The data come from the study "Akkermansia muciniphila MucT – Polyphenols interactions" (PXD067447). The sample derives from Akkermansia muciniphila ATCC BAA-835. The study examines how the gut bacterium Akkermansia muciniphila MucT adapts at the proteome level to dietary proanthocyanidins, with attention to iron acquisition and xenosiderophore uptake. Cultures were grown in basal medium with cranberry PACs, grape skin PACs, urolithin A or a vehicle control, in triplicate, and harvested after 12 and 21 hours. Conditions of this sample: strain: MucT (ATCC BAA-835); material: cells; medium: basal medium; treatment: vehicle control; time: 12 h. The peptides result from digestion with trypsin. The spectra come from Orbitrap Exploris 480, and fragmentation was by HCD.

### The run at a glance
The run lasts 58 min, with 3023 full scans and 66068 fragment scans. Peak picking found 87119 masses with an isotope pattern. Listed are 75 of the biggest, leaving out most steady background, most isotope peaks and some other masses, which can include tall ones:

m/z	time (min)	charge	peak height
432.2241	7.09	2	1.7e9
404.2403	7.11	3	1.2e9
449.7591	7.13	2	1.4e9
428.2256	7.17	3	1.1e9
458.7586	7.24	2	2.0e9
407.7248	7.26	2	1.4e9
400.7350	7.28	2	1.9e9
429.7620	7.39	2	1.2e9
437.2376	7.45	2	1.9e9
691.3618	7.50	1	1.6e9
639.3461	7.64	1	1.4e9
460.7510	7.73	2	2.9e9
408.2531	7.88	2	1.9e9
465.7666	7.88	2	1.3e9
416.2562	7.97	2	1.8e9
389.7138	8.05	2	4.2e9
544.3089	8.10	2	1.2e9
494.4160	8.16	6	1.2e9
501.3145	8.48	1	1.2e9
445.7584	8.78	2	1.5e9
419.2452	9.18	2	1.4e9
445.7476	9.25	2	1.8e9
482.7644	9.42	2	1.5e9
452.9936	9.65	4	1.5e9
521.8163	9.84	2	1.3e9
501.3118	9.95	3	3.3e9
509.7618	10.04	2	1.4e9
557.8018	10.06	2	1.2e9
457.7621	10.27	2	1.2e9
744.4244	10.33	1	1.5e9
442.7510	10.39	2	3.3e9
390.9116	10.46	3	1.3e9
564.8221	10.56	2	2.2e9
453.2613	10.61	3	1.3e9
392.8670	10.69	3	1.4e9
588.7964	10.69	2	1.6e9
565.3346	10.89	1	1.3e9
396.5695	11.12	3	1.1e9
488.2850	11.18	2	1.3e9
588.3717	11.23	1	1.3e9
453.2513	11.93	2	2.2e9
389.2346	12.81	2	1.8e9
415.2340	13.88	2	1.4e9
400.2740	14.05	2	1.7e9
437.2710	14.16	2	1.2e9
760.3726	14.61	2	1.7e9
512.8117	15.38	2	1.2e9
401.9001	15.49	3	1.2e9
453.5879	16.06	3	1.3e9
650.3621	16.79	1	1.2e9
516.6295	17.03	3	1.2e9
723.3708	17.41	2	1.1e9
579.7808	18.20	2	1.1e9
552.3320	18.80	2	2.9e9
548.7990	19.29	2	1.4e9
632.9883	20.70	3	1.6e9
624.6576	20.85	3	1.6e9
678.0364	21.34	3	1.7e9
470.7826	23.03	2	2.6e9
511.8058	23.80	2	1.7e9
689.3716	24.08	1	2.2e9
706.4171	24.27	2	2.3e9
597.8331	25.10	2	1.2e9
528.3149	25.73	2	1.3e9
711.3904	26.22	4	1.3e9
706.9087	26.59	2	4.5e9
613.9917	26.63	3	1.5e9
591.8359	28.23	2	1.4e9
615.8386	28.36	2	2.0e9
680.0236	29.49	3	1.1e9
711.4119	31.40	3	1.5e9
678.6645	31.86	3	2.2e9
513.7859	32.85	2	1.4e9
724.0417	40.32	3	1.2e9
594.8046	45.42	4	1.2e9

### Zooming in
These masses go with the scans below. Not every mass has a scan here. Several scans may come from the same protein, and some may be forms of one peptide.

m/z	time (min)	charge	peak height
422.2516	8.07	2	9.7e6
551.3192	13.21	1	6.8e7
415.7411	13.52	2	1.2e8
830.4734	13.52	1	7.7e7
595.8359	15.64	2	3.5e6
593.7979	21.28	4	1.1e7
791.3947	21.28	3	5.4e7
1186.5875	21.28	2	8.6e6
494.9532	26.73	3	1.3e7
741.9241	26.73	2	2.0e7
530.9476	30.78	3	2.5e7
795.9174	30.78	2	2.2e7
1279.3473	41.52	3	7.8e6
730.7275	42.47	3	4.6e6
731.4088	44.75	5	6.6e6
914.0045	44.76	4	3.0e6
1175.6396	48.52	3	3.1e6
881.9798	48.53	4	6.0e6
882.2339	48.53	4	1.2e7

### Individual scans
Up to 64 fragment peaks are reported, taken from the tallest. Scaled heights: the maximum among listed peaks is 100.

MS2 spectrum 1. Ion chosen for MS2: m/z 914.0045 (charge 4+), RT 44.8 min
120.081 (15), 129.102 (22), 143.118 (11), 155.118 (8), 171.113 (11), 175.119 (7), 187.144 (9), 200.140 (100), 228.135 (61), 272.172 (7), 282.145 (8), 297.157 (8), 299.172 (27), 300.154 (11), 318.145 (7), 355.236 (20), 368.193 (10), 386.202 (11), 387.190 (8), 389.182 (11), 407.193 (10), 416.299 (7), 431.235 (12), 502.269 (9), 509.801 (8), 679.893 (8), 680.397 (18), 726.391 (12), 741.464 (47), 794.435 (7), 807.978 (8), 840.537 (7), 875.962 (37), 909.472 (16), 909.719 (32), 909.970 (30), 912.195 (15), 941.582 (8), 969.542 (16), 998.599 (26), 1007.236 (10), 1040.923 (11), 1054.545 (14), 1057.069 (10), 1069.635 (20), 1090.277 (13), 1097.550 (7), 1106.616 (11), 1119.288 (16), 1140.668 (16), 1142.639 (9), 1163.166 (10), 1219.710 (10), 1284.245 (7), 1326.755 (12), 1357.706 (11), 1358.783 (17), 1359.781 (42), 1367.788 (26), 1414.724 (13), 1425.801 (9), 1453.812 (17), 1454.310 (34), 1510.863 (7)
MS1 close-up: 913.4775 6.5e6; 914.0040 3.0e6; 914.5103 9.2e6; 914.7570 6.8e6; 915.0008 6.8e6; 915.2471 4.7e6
Suggested sequence: NIASFTIGDPAQLLVNMKEKGVWAAGTVPVEIRK
Assignment confidence: high
Source protein: Uncharacterized protein (Amuc_1569, B2ULK3)
Assignments: y3 416.299 | y6 741.464 | y7 840.537 | y8 941.582 | y9 998.599 | y10 1069.635 | y11 1140.668 | y12 1326.755 | y13 1425.801 | y19²⁺ 1057.069 | y20²⁺ 1106.616 | y21²⁺ 1163.166 | y22²⁺ 1219.710 | y25²⁺ 1367.788 | y25³⁺ 912.195 | y27²⁺ 1453.812 | y27³⁺ 969.542 | y28³⁺ 1007.236 | y29³⁺ 1040.923 | y32³⁺ 1142.639 | b2 228.135 | b3 299.172 | b4 386.202 | y1-H2O 129.102 | y25-H2O²⁺ 1358.783 | b3-NH3 282.145 | b4-H2O 368.193 | a2 200.140 | internal-IG-CO 143.118 | internal-IG 171.113 | internal-PAQ 297.157 | internal-QLL 355.236 | internal-TIGD 387.190 | internal-ASFT 407.193 | immonium F 120.081 | y27²⁺+i 1454.310

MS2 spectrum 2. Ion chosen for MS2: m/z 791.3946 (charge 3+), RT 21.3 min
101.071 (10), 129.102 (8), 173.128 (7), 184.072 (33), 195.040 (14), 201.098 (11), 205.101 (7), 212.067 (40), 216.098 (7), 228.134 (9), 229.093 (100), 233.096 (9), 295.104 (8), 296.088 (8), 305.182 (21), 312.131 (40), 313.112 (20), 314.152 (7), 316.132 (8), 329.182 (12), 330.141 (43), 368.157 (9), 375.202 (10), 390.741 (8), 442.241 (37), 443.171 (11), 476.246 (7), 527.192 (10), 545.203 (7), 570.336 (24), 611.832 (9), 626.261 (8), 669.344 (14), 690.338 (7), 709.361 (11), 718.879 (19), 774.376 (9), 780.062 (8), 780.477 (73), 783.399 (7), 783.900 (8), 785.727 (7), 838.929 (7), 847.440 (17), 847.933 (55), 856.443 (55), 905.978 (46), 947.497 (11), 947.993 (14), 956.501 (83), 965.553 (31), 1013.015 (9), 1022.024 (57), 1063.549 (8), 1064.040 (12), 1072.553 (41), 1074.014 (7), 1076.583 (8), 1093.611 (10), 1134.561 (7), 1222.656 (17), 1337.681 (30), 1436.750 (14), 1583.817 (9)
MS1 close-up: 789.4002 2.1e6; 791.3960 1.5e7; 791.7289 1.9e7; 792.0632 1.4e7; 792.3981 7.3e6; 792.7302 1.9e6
Suggested sequence: NNTMTVQFVDEQGQPIKHSAK
Assignment confidence: high
Source protein: Uncharacterized protein (Amuc_1569, B2ULK3)
Assignments: y3 305.182 | y4 442.241 | y5 570.336 | y7 780.477 | y7²⁺ 390.741 | y9 965.553 | y10 1093.611 | y11 1222.656 | y11²⁺ 611.832 | y12 1337.681 | y12²⁺ 669.344 | y13 1436.750 | y13²⁺ 718.879 | y14 1583.817 | y15²⁺ 856.443 | y16²⁺ 905.978 | y17²⁺ 956.501 | y18²⁺ 1022.024 | y19²⁺ 1072.553 | b2 229.093 | b3 330.141 | y1-H2O 129.102 | y10-NH3 1076.583 | y14-NH3²⁺ 783.900 | y15-H2O²⁺ 847.440 | y15-NH3²⁺ 847.933 | y17-H2O²⁺ 947.497 | y17-NH3²⁺ 947.993 | y18-H2O²⁺ 1013.015 | y19-H2O²⁺ 1063.549 | y19-NH3²⁺ 1064.040 | b2-NH3 212.067 | b3-H2O 312.131 | b3-NH3 313.112 | b4-H2O 443.171 | b5-NH3 545.203 | a2 201.098 | p-NH3³⁺ 785.727 | internal-TM-CO 205.101 | internal-NT 216.098 | internal-VQ 228.134 | internal-TM 233.096 | internal-TVQ 329.182 | internal-VQF 375.202 | immonium Q 101.071

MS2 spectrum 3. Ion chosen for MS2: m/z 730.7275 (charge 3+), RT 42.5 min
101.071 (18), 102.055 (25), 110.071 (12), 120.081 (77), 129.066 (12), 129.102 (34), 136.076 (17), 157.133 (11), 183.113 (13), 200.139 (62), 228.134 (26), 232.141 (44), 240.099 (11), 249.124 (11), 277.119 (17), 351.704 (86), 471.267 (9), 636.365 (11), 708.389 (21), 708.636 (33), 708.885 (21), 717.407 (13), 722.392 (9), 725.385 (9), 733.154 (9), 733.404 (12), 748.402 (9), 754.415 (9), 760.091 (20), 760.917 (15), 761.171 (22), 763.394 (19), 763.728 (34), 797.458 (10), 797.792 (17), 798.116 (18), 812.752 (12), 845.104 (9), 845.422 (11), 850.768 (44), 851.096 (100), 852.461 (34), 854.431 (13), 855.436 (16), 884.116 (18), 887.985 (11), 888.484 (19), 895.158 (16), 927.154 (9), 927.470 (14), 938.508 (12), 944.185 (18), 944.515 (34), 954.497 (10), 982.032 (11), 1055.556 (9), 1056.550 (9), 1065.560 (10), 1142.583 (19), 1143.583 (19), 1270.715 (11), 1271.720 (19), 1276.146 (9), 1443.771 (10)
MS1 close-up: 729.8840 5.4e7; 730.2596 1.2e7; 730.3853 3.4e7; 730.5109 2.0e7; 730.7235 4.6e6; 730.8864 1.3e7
Suggested sequence: unassigned

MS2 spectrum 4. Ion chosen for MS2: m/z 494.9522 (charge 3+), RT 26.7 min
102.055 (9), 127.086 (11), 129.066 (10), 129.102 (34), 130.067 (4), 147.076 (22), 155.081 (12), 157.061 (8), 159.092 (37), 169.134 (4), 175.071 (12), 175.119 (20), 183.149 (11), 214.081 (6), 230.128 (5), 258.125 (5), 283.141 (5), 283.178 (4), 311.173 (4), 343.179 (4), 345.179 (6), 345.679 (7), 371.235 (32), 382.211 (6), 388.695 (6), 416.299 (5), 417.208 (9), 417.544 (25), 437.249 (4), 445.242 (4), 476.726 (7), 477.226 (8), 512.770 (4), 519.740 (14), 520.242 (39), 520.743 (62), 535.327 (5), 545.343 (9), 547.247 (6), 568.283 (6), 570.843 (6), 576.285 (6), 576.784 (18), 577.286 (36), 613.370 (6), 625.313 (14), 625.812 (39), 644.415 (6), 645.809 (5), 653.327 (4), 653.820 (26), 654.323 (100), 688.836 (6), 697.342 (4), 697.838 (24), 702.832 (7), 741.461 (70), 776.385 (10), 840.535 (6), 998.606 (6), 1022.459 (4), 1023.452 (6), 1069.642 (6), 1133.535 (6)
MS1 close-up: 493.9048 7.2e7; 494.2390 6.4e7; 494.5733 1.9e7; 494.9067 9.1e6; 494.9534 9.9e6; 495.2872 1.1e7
Compared with scan 1, this peptide measures about 2170.15 Da lighter. The peaks in common include scan 1's y3, y6, y7, y9 and y10.
Suggested sequence: GVWAAGTVPVEIRK
Assignment confidence: high
Source protein: Uncharacterized protein (Amuc_1569, B2ULK3)
Assignments: y3 416.299 | y4 545.343 | y5 644.415 | y6 741.461 | y6²⁺ 371.235 | y7 840.535 | y9 998.606 | y10 1069.642 | y10²⁺ 535.327 | y11²⁺ 570.843 | b3 343.179 | b7-H2O 625.313 | a2 129.102 | immonium E 102.055 | immonium W 159.092

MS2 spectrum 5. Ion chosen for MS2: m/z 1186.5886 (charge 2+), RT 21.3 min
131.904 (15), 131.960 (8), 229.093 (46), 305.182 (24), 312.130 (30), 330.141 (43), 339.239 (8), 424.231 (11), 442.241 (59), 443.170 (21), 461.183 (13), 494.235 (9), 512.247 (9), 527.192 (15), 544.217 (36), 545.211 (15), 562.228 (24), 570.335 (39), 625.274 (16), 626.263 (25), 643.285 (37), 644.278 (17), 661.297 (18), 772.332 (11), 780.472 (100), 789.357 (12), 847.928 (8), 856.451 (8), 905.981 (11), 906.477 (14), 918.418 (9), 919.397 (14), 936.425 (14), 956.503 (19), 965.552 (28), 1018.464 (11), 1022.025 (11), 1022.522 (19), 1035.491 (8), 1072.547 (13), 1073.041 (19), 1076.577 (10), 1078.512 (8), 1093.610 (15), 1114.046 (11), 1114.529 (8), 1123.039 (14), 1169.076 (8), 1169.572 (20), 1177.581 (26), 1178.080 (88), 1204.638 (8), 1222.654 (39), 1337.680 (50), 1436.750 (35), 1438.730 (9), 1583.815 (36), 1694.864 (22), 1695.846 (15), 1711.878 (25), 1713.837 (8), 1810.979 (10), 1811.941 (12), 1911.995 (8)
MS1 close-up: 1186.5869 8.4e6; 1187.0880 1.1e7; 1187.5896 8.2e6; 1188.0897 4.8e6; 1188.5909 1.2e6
Same neutral mass as scan 2, at another charge and at about the same time. The peaks in common include scan 2's y11, y12, y13, y14, y16²⁺, y17²⁺, y18²⁺ and y19²⁺.
Suggested sequence: NNTMTVQFVDEQGQPIKHSAK
Assignment confidence: high
Source protein: Uncharacterized protein (Amuc_1569, B2ULK3)
Assignments: y3 305.182 | y4 442.241 | y5 570.335 | y7 780.472 | y9 965.552 | y10 1093.610 | y11 1222.654 | y12 1337.680 | y13 1436.750 | y14 1583.815 | y15 1711.878 | y16²⁺ 905.981 | y17 1911.995 | y17²⁺ 956.503 | y18²⁺ 1022.025 | y19²⁺ 1072.547 | b2 229.093 | b3 330.141 | b4 461.183 | b5 562.228 | b6 661.297 | b7 789.357 | b8 936.425 | b9 1035.491 | y4-H2O 424.231 | y10-NH3 1076.577 | y11-H2O 1204.638 | y15-NH3 1694.864 | y15-NH3²⁺ 847.928 | b3-H2O 312.130 | b4-H2O 443.170 | b5-H2O 544.217 | b6-H2O 643.285 | b7-NH3 772.332 | b8-H2O 918.418 | b8-NH3 919.397 | b9-NH3 1018.464 | p-H2O²⁺ 1177.581 | p-NH3²⁺ 1178.080 | internal-PIK 339.239 | y16²⁺+i 906.477 | y18²⁺+i 1022.522 | y19²⁺+i 1073.041

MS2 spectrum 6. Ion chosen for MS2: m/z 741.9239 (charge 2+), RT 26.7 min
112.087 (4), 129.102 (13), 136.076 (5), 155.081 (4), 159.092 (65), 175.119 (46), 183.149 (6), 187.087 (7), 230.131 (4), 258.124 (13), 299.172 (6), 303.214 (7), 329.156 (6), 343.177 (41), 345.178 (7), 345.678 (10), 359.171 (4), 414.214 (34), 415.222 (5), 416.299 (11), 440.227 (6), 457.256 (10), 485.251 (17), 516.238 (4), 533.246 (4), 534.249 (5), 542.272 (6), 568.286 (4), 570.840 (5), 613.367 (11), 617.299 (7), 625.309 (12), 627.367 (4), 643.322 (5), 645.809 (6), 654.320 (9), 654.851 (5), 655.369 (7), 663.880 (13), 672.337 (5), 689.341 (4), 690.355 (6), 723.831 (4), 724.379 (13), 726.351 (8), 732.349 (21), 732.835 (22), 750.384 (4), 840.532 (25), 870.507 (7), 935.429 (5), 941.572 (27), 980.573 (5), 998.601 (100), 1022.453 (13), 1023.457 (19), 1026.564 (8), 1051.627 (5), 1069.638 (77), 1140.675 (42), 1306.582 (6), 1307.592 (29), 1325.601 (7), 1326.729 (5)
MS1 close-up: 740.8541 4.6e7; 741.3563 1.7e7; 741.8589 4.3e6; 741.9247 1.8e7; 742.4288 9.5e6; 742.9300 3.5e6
The same neutral mass as scan 4, in a different charge state and at about the same time. The peaks in common include scan 4's b3, y3, y7, y9, y10 and y11²⁺.
Suggested sequence: GVWAAGTVPVEIRK
Assignment confidence: high
Source protein: Uncharacterized protein (Amuc_1569, B2ULK3)
Assignments: y2 303.214 | y3 416.299 | y7 840.532 | y8 941.572 | y9 998.601 | y10 1069.638 | y11 1140.675 | y11²⁺ 570.840 | y12²⁺ 663.880 | b3 343.177 | b4 414.214 | b5 485.251 | b6 542.272 | b7 643.322 | y10-H2O 1051.627 | y12-NH3²⁺ 655.369 | b7-H2O 625.309 | b8-H2O 724.379 | a2 129.102 | a5 457.256 | internal-WA-CO 230.131 | internal-WA 258.124 | immonium R-NH3 112.087 | immonium W 159.092

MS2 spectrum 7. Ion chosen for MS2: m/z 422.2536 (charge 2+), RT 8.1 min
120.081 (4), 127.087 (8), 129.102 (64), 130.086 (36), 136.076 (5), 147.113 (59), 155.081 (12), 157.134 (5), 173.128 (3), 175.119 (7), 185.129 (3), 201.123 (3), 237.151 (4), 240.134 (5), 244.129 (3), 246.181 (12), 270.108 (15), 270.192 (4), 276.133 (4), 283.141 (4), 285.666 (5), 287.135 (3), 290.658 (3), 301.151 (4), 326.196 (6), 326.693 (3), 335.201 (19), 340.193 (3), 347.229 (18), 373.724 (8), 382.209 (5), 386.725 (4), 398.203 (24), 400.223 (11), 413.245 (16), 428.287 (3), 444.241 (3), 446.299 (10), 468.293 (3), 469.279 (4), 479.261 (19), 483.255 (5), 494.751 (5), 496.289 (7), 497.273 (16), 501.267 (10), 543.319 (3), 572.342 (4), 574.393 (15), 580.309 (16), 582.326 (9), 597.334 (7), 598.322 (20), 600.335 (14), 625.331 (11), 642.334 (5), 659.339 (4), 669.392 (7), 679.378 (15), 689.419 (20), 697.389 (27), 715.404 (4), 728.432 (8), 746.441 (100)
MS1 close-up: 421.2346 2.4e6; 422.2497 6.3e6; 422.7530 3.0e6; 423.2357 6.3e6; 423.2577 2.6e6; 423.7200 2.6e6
Suggested sequence: PGDKVTVK
Assignment confidence: high
Source protein: Uncharacterized protein (Amuc_1569, B2ULK3)
Assignments: y1 147.113 | y2 246.181 | y3 347.229 | y4 446.299 | y5 574.393 | y6 689.419 | y7 746.441 | y7²⁺ 373.724 | b2 155.081 | b3 270.108 | b4 398.203 | b5 497.273 | b6 598.322 | b7 697.389 | y1-H2O 129.102 | y1-NH3 130.086 | y4-H2O 428.287 | y7-H2O 728.432 | b5-H2O 479.261 | b5-H2O²⁺ 240.134 | b6-H2O 580.309 | b6-H2O²⁺ 290.658 | b7-H2O 679.378 | b7-H2O²⁺ 340.193 | a2 127.087 | a5 469.279 | a7 669.392 | p-H2O²⁺ 413.245 | internal-VT-CO 173.128 | internal-VT 201.123 | internal-DK 244.129 | internal-GDK 301.151

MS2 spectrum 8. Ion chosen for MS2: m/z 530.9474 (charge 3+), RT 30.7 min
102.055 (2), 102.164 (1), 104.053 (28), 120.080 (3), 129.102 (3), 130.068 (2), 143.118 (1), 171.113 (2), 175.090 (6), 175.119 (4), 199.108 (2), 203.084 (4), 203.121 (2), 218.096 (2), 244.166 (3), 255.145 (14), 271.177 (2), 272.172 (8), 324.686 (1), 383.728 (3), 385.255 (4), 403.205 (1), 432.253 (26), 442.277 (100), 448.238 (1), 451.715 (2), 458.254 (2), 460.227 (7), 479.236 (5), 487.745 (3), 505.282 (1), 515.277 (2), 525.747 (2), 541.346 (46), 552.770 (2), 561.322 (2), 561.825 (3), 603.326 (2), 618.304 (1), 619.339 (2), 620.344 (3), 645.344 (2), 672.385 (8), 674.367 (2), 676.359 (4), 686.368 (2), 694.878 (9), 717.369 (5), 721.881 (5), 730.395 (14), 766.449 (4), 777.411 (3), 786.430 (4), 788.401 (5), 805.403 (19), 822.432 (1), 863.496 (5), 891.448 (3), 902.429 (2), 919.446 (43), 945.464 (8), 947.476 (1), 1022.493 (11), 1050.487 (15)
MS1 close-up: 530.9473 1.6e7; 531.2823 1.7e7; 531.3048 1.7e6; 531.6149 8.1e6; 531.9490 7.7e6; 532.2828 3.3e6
Suggested sequence: MAVRFAENMVGLPR
Assignment confidence: high
Source protein: Uncharacterized protein (Amuc_1569, B2ULK3)
Assignments: y1 175.119 | y2 272.172 | y3 385.255 | y4 442.277 | y5 541.346 | y5²⁺ 271.177 | y6 672.385 | y7 786.430 | y11²⁺ 645.344 | y12²⁺ 694.878 | y13²⁺ 730.395 | b2 203.084 | b4 458.254 | b6 676.359 | b7 805.403 | b7²⁺ 403.205 | b8 919.446 | b8²⁺ 460.227 | b9 1050.487 | b9²⁺ 525.747 | y2-NH3 255.145 | y12-NH3²⁺ 686.368 | y13-NH3²⁺ 721.881 | b8-NH3²⁺ 451.715 | a2 175.090 | a7 777.411 | a8 891.448 | a9 1022.493 | internal-AV-CO 143.118 | internal-AV 171.113 | immonium E 102.055 | immonium M 104.053 | immonium F 120.080

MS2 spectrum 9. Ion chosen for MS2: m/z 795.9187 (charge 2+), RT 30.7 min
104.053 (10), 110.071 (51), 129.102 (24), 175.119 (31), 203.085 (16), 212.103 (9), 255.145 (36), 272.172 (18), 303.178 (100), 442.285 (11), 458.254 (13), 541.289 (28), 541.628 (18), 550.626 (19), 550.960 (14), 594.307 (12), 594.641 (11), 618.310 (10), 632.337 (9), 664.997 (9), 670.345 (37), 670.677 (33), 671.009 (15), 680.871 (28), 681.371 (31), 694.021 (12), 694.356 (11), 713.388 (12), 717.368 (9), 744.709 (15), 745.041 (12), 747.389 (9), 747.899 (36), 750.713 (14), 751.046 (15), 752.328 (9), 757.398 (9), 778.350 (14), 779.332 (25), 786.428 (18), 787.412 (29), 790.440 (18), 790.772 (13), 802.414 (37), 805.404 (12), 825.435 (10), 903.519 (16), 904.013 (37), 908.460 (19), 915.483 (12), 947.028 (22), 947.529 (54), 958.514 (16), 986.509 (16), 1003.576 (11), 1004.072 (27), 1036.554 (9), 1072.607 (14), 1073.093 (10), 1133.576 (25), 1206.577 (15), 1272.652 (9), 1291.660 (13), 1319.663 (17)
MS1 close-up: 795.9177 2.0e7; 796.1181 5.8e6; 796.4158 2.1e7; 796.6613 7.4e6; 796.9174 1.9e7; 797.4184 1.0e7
Same neutral mass as scan 8, in a different charge state and at about the same time. The peaks in common include that scan's b2, b4, b7, y1, y2 and y7.
Suggested sequence: MAVRFAENMVGLPR
Assignment confidence: high
Source protein: Uncharacterized protein (Amuc_1569, B2ULK3)
Assignments: y1 175.119 | y2 272.172 | y7 786.428 | y9 986.509 | y10 1133.576 | b2 203.085 | b4 458.254 | b7 805.404 | b11 1206.577 | b12 1319.663 | y2-NH3 255.145 | y11-NH3 1272.652 | a12 1291.660 | immonium M 104.053

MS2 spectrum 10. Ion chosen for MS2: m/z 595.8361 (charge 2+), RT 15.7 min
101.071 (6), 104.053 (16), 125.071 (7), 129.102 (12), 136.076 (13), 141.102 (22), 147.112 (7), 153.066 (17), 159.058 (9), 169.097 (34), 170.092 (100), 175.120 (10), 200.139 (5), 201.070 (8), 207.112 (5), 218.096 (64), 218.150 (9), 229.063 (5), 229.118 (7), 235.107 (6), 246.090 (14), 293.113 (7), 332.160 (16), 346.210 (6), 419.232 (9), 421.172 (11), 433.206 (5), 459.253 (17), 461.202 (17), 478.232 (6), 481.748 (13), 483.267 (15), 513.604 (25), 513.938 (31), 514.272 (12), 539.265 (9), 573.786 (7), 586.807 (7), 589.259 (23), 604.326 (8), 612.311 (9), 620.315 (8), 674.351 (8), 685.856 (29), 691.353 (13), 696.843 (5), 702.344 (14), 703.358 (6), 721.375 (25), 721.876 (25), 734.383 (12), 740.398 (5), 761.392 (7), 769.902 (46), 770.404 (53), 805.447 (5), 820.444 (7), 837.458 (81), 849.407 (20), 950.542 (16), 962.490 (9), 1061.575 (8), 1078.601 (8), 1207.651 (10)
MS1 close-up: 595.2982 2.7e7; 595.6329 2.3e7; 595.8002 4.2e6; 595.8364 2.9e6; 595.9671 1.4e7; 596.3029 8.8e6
Suggested sequence: no reliable match
Seems to contain ions of: NMPAYEQLPKEHQAK, charge 3, m/z 595.30; its peaks: y1 147.112 | y2 218.150 | b2 246.090 | y3 346.210 | y4 483.267 | y5 612.311 | y7 837.458 | y8 950.542 | y9 1078.601

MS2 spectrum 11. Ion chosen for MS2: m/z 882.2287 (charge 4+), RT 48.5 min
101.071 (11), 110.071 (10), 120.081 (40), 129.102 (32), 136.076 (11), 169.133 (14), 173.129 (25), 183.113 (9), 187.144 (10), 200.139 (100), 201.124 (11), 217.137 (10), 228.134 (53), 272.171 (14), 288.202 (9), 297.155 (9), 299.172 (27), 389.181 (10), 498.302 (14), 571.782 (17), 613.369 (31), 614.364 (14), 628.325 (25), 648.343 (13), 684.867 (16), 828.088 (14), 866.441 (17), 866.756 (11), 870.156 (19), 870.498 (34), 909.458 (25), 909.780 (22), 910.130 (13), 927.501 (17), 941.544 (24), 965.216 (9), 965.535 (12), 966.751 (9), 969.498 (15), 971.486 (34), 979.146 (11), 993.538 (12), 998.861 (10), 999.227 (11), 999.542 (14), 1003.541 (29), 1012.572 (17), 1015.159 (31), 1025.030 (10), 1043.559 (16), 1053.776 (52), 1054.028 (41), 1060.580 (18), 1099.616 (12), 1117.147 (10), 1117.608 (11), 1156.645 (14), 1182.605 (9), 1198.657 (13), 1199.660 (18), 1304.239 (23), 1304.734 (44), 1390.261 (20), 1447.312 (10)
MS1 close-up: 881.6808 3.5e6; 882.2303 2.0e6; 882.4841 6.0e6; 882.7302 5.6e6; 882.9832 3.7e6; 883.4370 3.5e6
Compared with scan 1, this peptide measures about 127.10 Da lighter. The peaks in common include scan 1's b2 and b3. Shifted by that mass, divided by the ion's charge: that scan's y19²⁺ to 993.538 (y18²⁺ here), y21²⁺ to 1099.616 (y20²⁺ here), y25²⁺ to 1304.239 (y24²⁺ here), y27²⁺ to 1390.261 (y26²⁺ here).
Suggested sequence: NIASFTIGDPAQLLVN[+0.9840]MKEKGVWAAGTVPVEIR
Assignment confidence: medium
Source protein: Uncharacterized protein (Amuc_1569, B2ULK3), if the peptide is right
Assignments: y2 288.202 | y5 613.369 | y8 870.498 | y9 941.544 | y10 1012.572 | y11 1198.657 | y18²⁺ 993.538 | y20²⁺ 1099.616 | y24²⁺ 1304.239 | y26²⁺ 1390.261 | b2 228.134 | b3 299.172 | y4-H2O 498.302 | y17-NH3²⁺ 927.501 | a2 200.139 | internal-PAQ 297.155 | immonium Q 101.071 | immonium F 120.081 | y11+i 1199.660 | y24²⁺+i 1304.734

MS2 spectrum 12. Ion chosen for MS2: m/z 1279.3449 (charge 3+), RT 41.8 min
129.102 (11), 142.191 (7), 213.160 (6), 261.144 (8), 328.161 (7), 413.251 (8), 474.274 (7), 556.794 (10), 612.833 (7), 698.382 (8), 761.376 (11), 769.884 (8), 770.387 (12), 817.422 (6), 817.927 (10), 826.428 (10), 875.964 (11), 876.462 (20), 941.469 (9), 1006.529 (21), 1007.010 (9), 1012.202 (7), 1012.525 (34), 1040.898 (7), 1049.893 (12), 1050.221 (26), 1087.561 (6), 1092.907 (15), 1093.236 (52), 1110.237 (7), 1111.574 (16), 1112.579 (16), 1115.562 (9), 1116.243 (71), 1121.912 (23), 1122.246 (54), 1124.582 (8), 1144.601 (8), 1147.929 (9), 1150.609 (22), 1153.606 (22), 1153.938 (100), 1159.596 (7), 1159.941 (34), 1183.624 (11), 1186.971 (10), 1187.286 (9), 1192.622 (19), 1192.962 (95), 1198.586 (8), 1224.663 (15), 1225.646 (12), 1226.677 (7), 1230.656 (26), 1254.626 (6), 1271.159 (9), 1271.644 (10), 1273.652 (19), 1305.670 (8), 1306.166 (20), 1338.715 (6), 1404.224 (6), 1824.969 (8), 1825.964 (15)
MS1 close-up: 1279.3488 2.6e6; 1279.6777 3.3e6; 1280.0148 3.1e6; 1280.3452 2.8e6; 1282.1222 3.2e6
Suggested sequence: GVNGLKEQDAVIITGTIDPHSTPEHPVLN[+0.9840]IESIVIE
Assignment confidence: low
Other contenders: GVNGLKEQDAVIITGTIDPHSTPEHPVLNIESIVIE selected as M+1, very low
Source protein: Uncharacterized protein (Amuc_1569, B2ULK3), if the peptide is right
Assignments (first sequence): y2 261.144 | y11 1226.677 | y18²⁺ 1006.529 | b4 328.161 | b7 698.382 | b9 941.469 | b11 1111.574 | b12 1224.663 | b12²⁺ 612.833 | b18 1824.969 | b25²⁺ 1305.670 | b22-NH3²⁺ 1115.562 | a2 129.102 | p-NH3³⁺ 1273.652 | b11+i 1112.579 | b25²⁺+i 1306.166 | b18+i 1825.964

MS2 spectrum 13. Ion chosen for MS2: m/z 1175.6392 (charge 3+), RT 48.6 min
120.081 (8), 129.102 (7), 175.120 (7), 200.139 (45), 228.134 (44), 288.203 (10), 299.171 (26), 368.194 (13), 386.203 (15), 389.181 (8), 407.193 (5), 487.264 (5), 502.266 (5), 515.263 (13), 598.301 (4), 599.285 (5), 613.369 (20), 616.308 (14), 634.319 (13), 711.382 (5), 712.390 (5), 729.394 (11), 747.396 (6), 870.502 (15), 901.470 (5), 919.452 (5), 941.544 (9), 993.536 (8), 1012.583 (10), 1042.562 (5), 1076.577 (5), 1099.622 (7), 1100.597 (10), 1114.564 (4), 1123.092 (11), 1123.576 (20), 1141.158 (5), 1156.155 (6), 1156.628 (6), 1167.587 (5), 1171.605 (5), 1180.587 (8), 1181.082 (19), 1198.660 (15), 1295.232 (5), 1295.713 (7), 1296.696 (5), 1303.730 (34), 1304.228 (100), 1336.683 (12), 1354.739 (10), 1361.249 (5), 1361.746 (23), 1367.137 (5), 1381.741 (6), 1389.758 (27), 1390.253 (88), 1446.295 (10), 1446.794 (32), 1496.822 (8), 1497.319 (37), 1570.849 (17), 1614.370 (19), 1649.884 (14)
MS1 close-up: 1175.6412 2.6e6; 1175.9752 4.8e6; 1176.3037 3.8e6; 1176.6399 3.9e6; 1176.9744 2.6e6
Relative to scan 1, the neutral mass is about 128.09 Da lighter. The peaks in common include that scan's b2, b3 and b4. Moved by the same mass: that scan's y3 to 288.203 (y2 here), y6 to 613.369 (y5 here), y9 to 870.502 (y8 here), y10 to 941.544 (y9 here), y11 to 1012.583 (y10 here).
Suggested sequence: NIASFTIGDPAQLLVNMKEKGVWAAGTVPVEIR
Assignment confidence: high
Source protein: Uncharacterized protein (Amuc_1569, B2ULK3)
Assignments: y1 175.120 | y2 288.203 | y5 613.369 | y8 870.502 | y9 941.544 | y10 1012.583 | y11 1198.660 | y13 1354.739 | y19²⁺ 1042.562 | y24²⁺ 1303.730 | y25²⁺ 1361.249 | y26²⁺ 1389.758 | y27²⁺ 1446.295 | y28²⁺ 1496.822 | b2 228.134 | b3 299.171 | b4 386.203 | b6 634.319 | b7 747.396 | b9 919.452 | y24-NH3²⁺ 1295.232 | b4-H2O 368.194 | b5-H2O 515.263 | b6-H2O 616.308 | b7-H2O 729.394 | a2 200.139 | internal-ASFT 407.193 | immonium F 120.081 | y24²⁺+i 1304.228 | y27²⁺+i 1446.794

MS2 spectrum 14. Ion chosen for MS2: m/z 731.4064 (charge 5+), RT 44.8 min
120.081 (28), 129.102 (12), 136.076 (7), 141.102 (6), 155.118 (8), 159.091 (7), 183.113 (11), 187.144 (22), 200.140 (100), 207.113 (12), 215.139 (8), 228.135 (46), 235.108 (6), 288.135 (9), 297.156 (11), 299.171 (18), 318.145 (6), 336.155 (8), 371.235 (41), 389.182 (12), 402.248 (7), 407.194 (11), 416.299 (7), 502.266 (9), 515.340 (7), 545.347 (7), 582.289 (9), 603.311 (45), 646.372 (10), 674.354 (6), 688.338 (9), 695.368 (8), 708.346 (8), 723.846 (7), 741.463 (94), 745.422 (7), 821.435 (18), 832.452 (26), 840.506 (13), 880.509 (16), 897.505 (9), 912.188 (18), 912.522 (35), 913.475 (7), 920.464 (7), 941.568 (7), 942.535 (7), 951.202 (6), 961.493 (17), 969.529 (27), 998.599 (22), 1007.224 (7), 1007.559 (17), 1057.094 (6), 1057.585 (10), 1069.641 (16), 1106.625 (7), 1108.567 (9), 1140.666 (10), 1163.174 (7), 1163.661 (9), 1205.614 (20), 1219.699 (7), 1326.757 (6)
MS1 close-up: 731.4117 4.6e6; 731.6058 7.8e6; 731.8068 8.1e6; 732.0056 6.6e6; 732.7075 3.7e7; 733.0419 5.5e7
Same neutral mass as scan 1, at another charge and at about the same time. Shared peaks include that scan's y11, y12, y20²⁺, y21²⁺, y22²⁺, y25³⁺, y27³⁺ and y28³⁺.
Suggested sequence: NIASFTIGDPAQLLVNMKEKGVWAAGTVPVEIRK
Assignment confidence: high
Source protein: Uncharacterized protein (Amuc_1569, B2ULK3)
Assignments: y3 416.299 | y4 545.347 | y6 741.463 | y6²⁺ 371.235 | y8 941.568 | y9 998.599 | y10 1069.641 | y11 1140.666 | y12 1326.757 | y19²⁺ 1057.094 | y20²⁺ 1106.625 | y21²⁺ 1163.174 | y22²⁺ 1219.699 | y25³⁺ 912.188 | y27³⁺ 969.529 | y28³⁺ 1007.224 | b2 228.135 | b3 299.171 | y1-H2O 129.102 | a2 200.140 | internal-TI-CO 187.144 | internal-SF-CO 207.113 | internal-TI 215.139 | internal-SF 235.108 | internal-PAQ 297.156 | internal-SFT-H2O 318.145 | internal-SFT 336.155 | internal-ASFT 407.194 | immonium F 120.081 | immonium W 159.091 | y25³⁺+i 912.522 | y28³⁺+i 1007.559
Probable co-eluting peptide: SGNPFEWMLVQR, charge 2, m/z 732.36; its peaks: y3 402.248 | y5 646.372 | y6 832.452 | y7 961.493 | y8 1108.567 | y9 1205.614

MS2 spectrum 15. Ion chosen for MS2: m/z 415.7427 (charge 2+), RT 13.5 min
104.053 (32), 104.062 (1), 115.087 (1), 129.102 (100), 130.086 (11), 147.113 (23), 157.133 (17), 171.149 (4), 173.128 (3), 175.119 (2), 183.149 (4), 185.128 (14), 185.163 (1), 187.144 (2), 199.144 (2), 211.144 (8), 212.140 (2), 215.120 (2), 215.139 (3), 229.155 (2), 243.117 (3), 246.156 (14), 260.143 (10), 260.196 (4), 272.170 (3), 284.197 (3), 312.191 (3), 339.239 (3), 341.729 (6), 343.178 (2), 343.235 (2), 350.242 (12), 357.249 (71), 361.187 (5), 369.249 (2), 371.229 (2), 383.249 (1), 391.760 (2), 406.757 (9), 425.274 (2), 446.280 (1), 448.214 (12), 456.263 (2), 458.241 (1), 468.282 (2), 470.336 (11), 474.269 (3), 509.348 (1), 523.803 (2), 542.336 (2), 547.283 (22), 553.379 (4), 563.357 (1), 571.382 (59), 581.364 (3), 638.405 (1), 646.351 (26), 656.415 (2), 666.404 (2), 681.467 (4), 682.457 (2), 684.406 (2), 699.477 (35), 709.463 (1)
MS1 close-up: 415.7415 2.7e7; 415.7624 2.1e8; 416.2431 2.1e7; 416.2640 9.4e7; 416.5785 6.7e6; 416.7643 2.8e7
Suggested sequence: ALVVSDAR
Assignment confidence: high
Source protein: Uncharacterized protein (Amuc_1569, B2ULK3)
Assignments: y1 175.119 | y2 246.156 | y4 448.214 | y5 547.283 | y6 646.351 | b2 185.128 | b3 284.197 | a2 157.133
Probable co-eluting peptide: MKTLPLK, charge 2, m/z 415.76; its peaks: y1 147.113 | b2 260.143 | y2 260.196 | y3 357.249 | b3 361.187 | y4 470.336 | y5 571.382 | b6 684.406 | y6 699.477

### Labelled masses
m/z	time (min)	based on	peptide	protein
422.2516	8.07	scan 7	PGDKVTVK	Uncharacterized protein (B2ULK3)
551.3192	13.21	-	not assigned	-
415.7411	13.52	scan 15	ALVVSDAR	Uncharacterized protein (B2ULK3)
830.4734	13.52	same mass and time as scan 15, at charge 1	ALVVSDAR	Uncharacterized protein (B2ULK3)
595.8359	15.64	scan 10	not assigned	-
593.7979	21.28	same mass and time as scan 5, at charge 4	NNTMTVQFVDEQGQPIKHSAK	Uncharacterized protein (B2ULK3)
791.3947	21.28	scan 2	NNTMTVQFVDEQGQPIKHSAK	Uncharacterized protein (B2ULK3)
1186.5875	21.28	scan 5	NNTMTVQFVDEQGQPIKHSAK	Uncharacterized protein (B2ULK3)
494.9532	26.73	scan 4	GVWAAGTVPVEIRK	Uncharacterized protein (B2ULK3)
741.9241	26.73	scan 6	GVWAAGTVPVEIRK	Uncharacterized protein (B2ULK3)
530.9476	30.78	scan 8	MAVRFAENMVGLPR	Uncharacterized protein (B2ULK3)
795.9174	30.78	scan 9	MAVRFAENMVGLPR	Uncharacterized protein (B2ULK3)
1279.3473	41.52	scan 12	GVNGLKEQDAVIITGTIDPHSTPEHPVLN[+0.9840]IESIVIE (uncertain)	Uncharacterized protein (B2ULK3), if the peptide is right
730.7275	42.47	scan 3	not assigned	-
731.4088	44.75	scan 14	NIASFTIGDPAQLLVNMKEKGVWAAGTVPVEIRK	Uncharacterized protein (B2ULK3)
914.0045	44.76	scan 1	NIASFTIGDPAQLLVNMKEKGVWAAGTVPVEIRK	Uncharacterized protein (B2ULK3)
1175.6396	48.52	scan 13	NIASFTIGDPAQLLVNMKEKGVWAAGTVPVEIR	Uncharacterized protein (B2ULK3)
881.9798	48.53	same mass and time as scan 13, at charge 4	NIASFTIGDPAQLLVNMKEKGVWAAGTVPVEIR	Uncharacterized protein (B2ULK3)
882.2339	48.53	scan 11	NIASFTIGDPAQLLVN[+0.9840]MKEKGVWAAGTVPVEIR (uncertain)	Uncharacterized protein (B2ULK3), if the peptide is right

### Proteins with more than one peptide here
- Scans 1, 2, 4, 5, 6, 7, 8, 9, 13, 14 and 15: 7 peptides of Uncharacterized protein (Amuc_1569, B2ULK3). These scans cover residues 38-59, 63-70 and 83-137 of its 173 residues. Scans 11 and 12 may belong here too.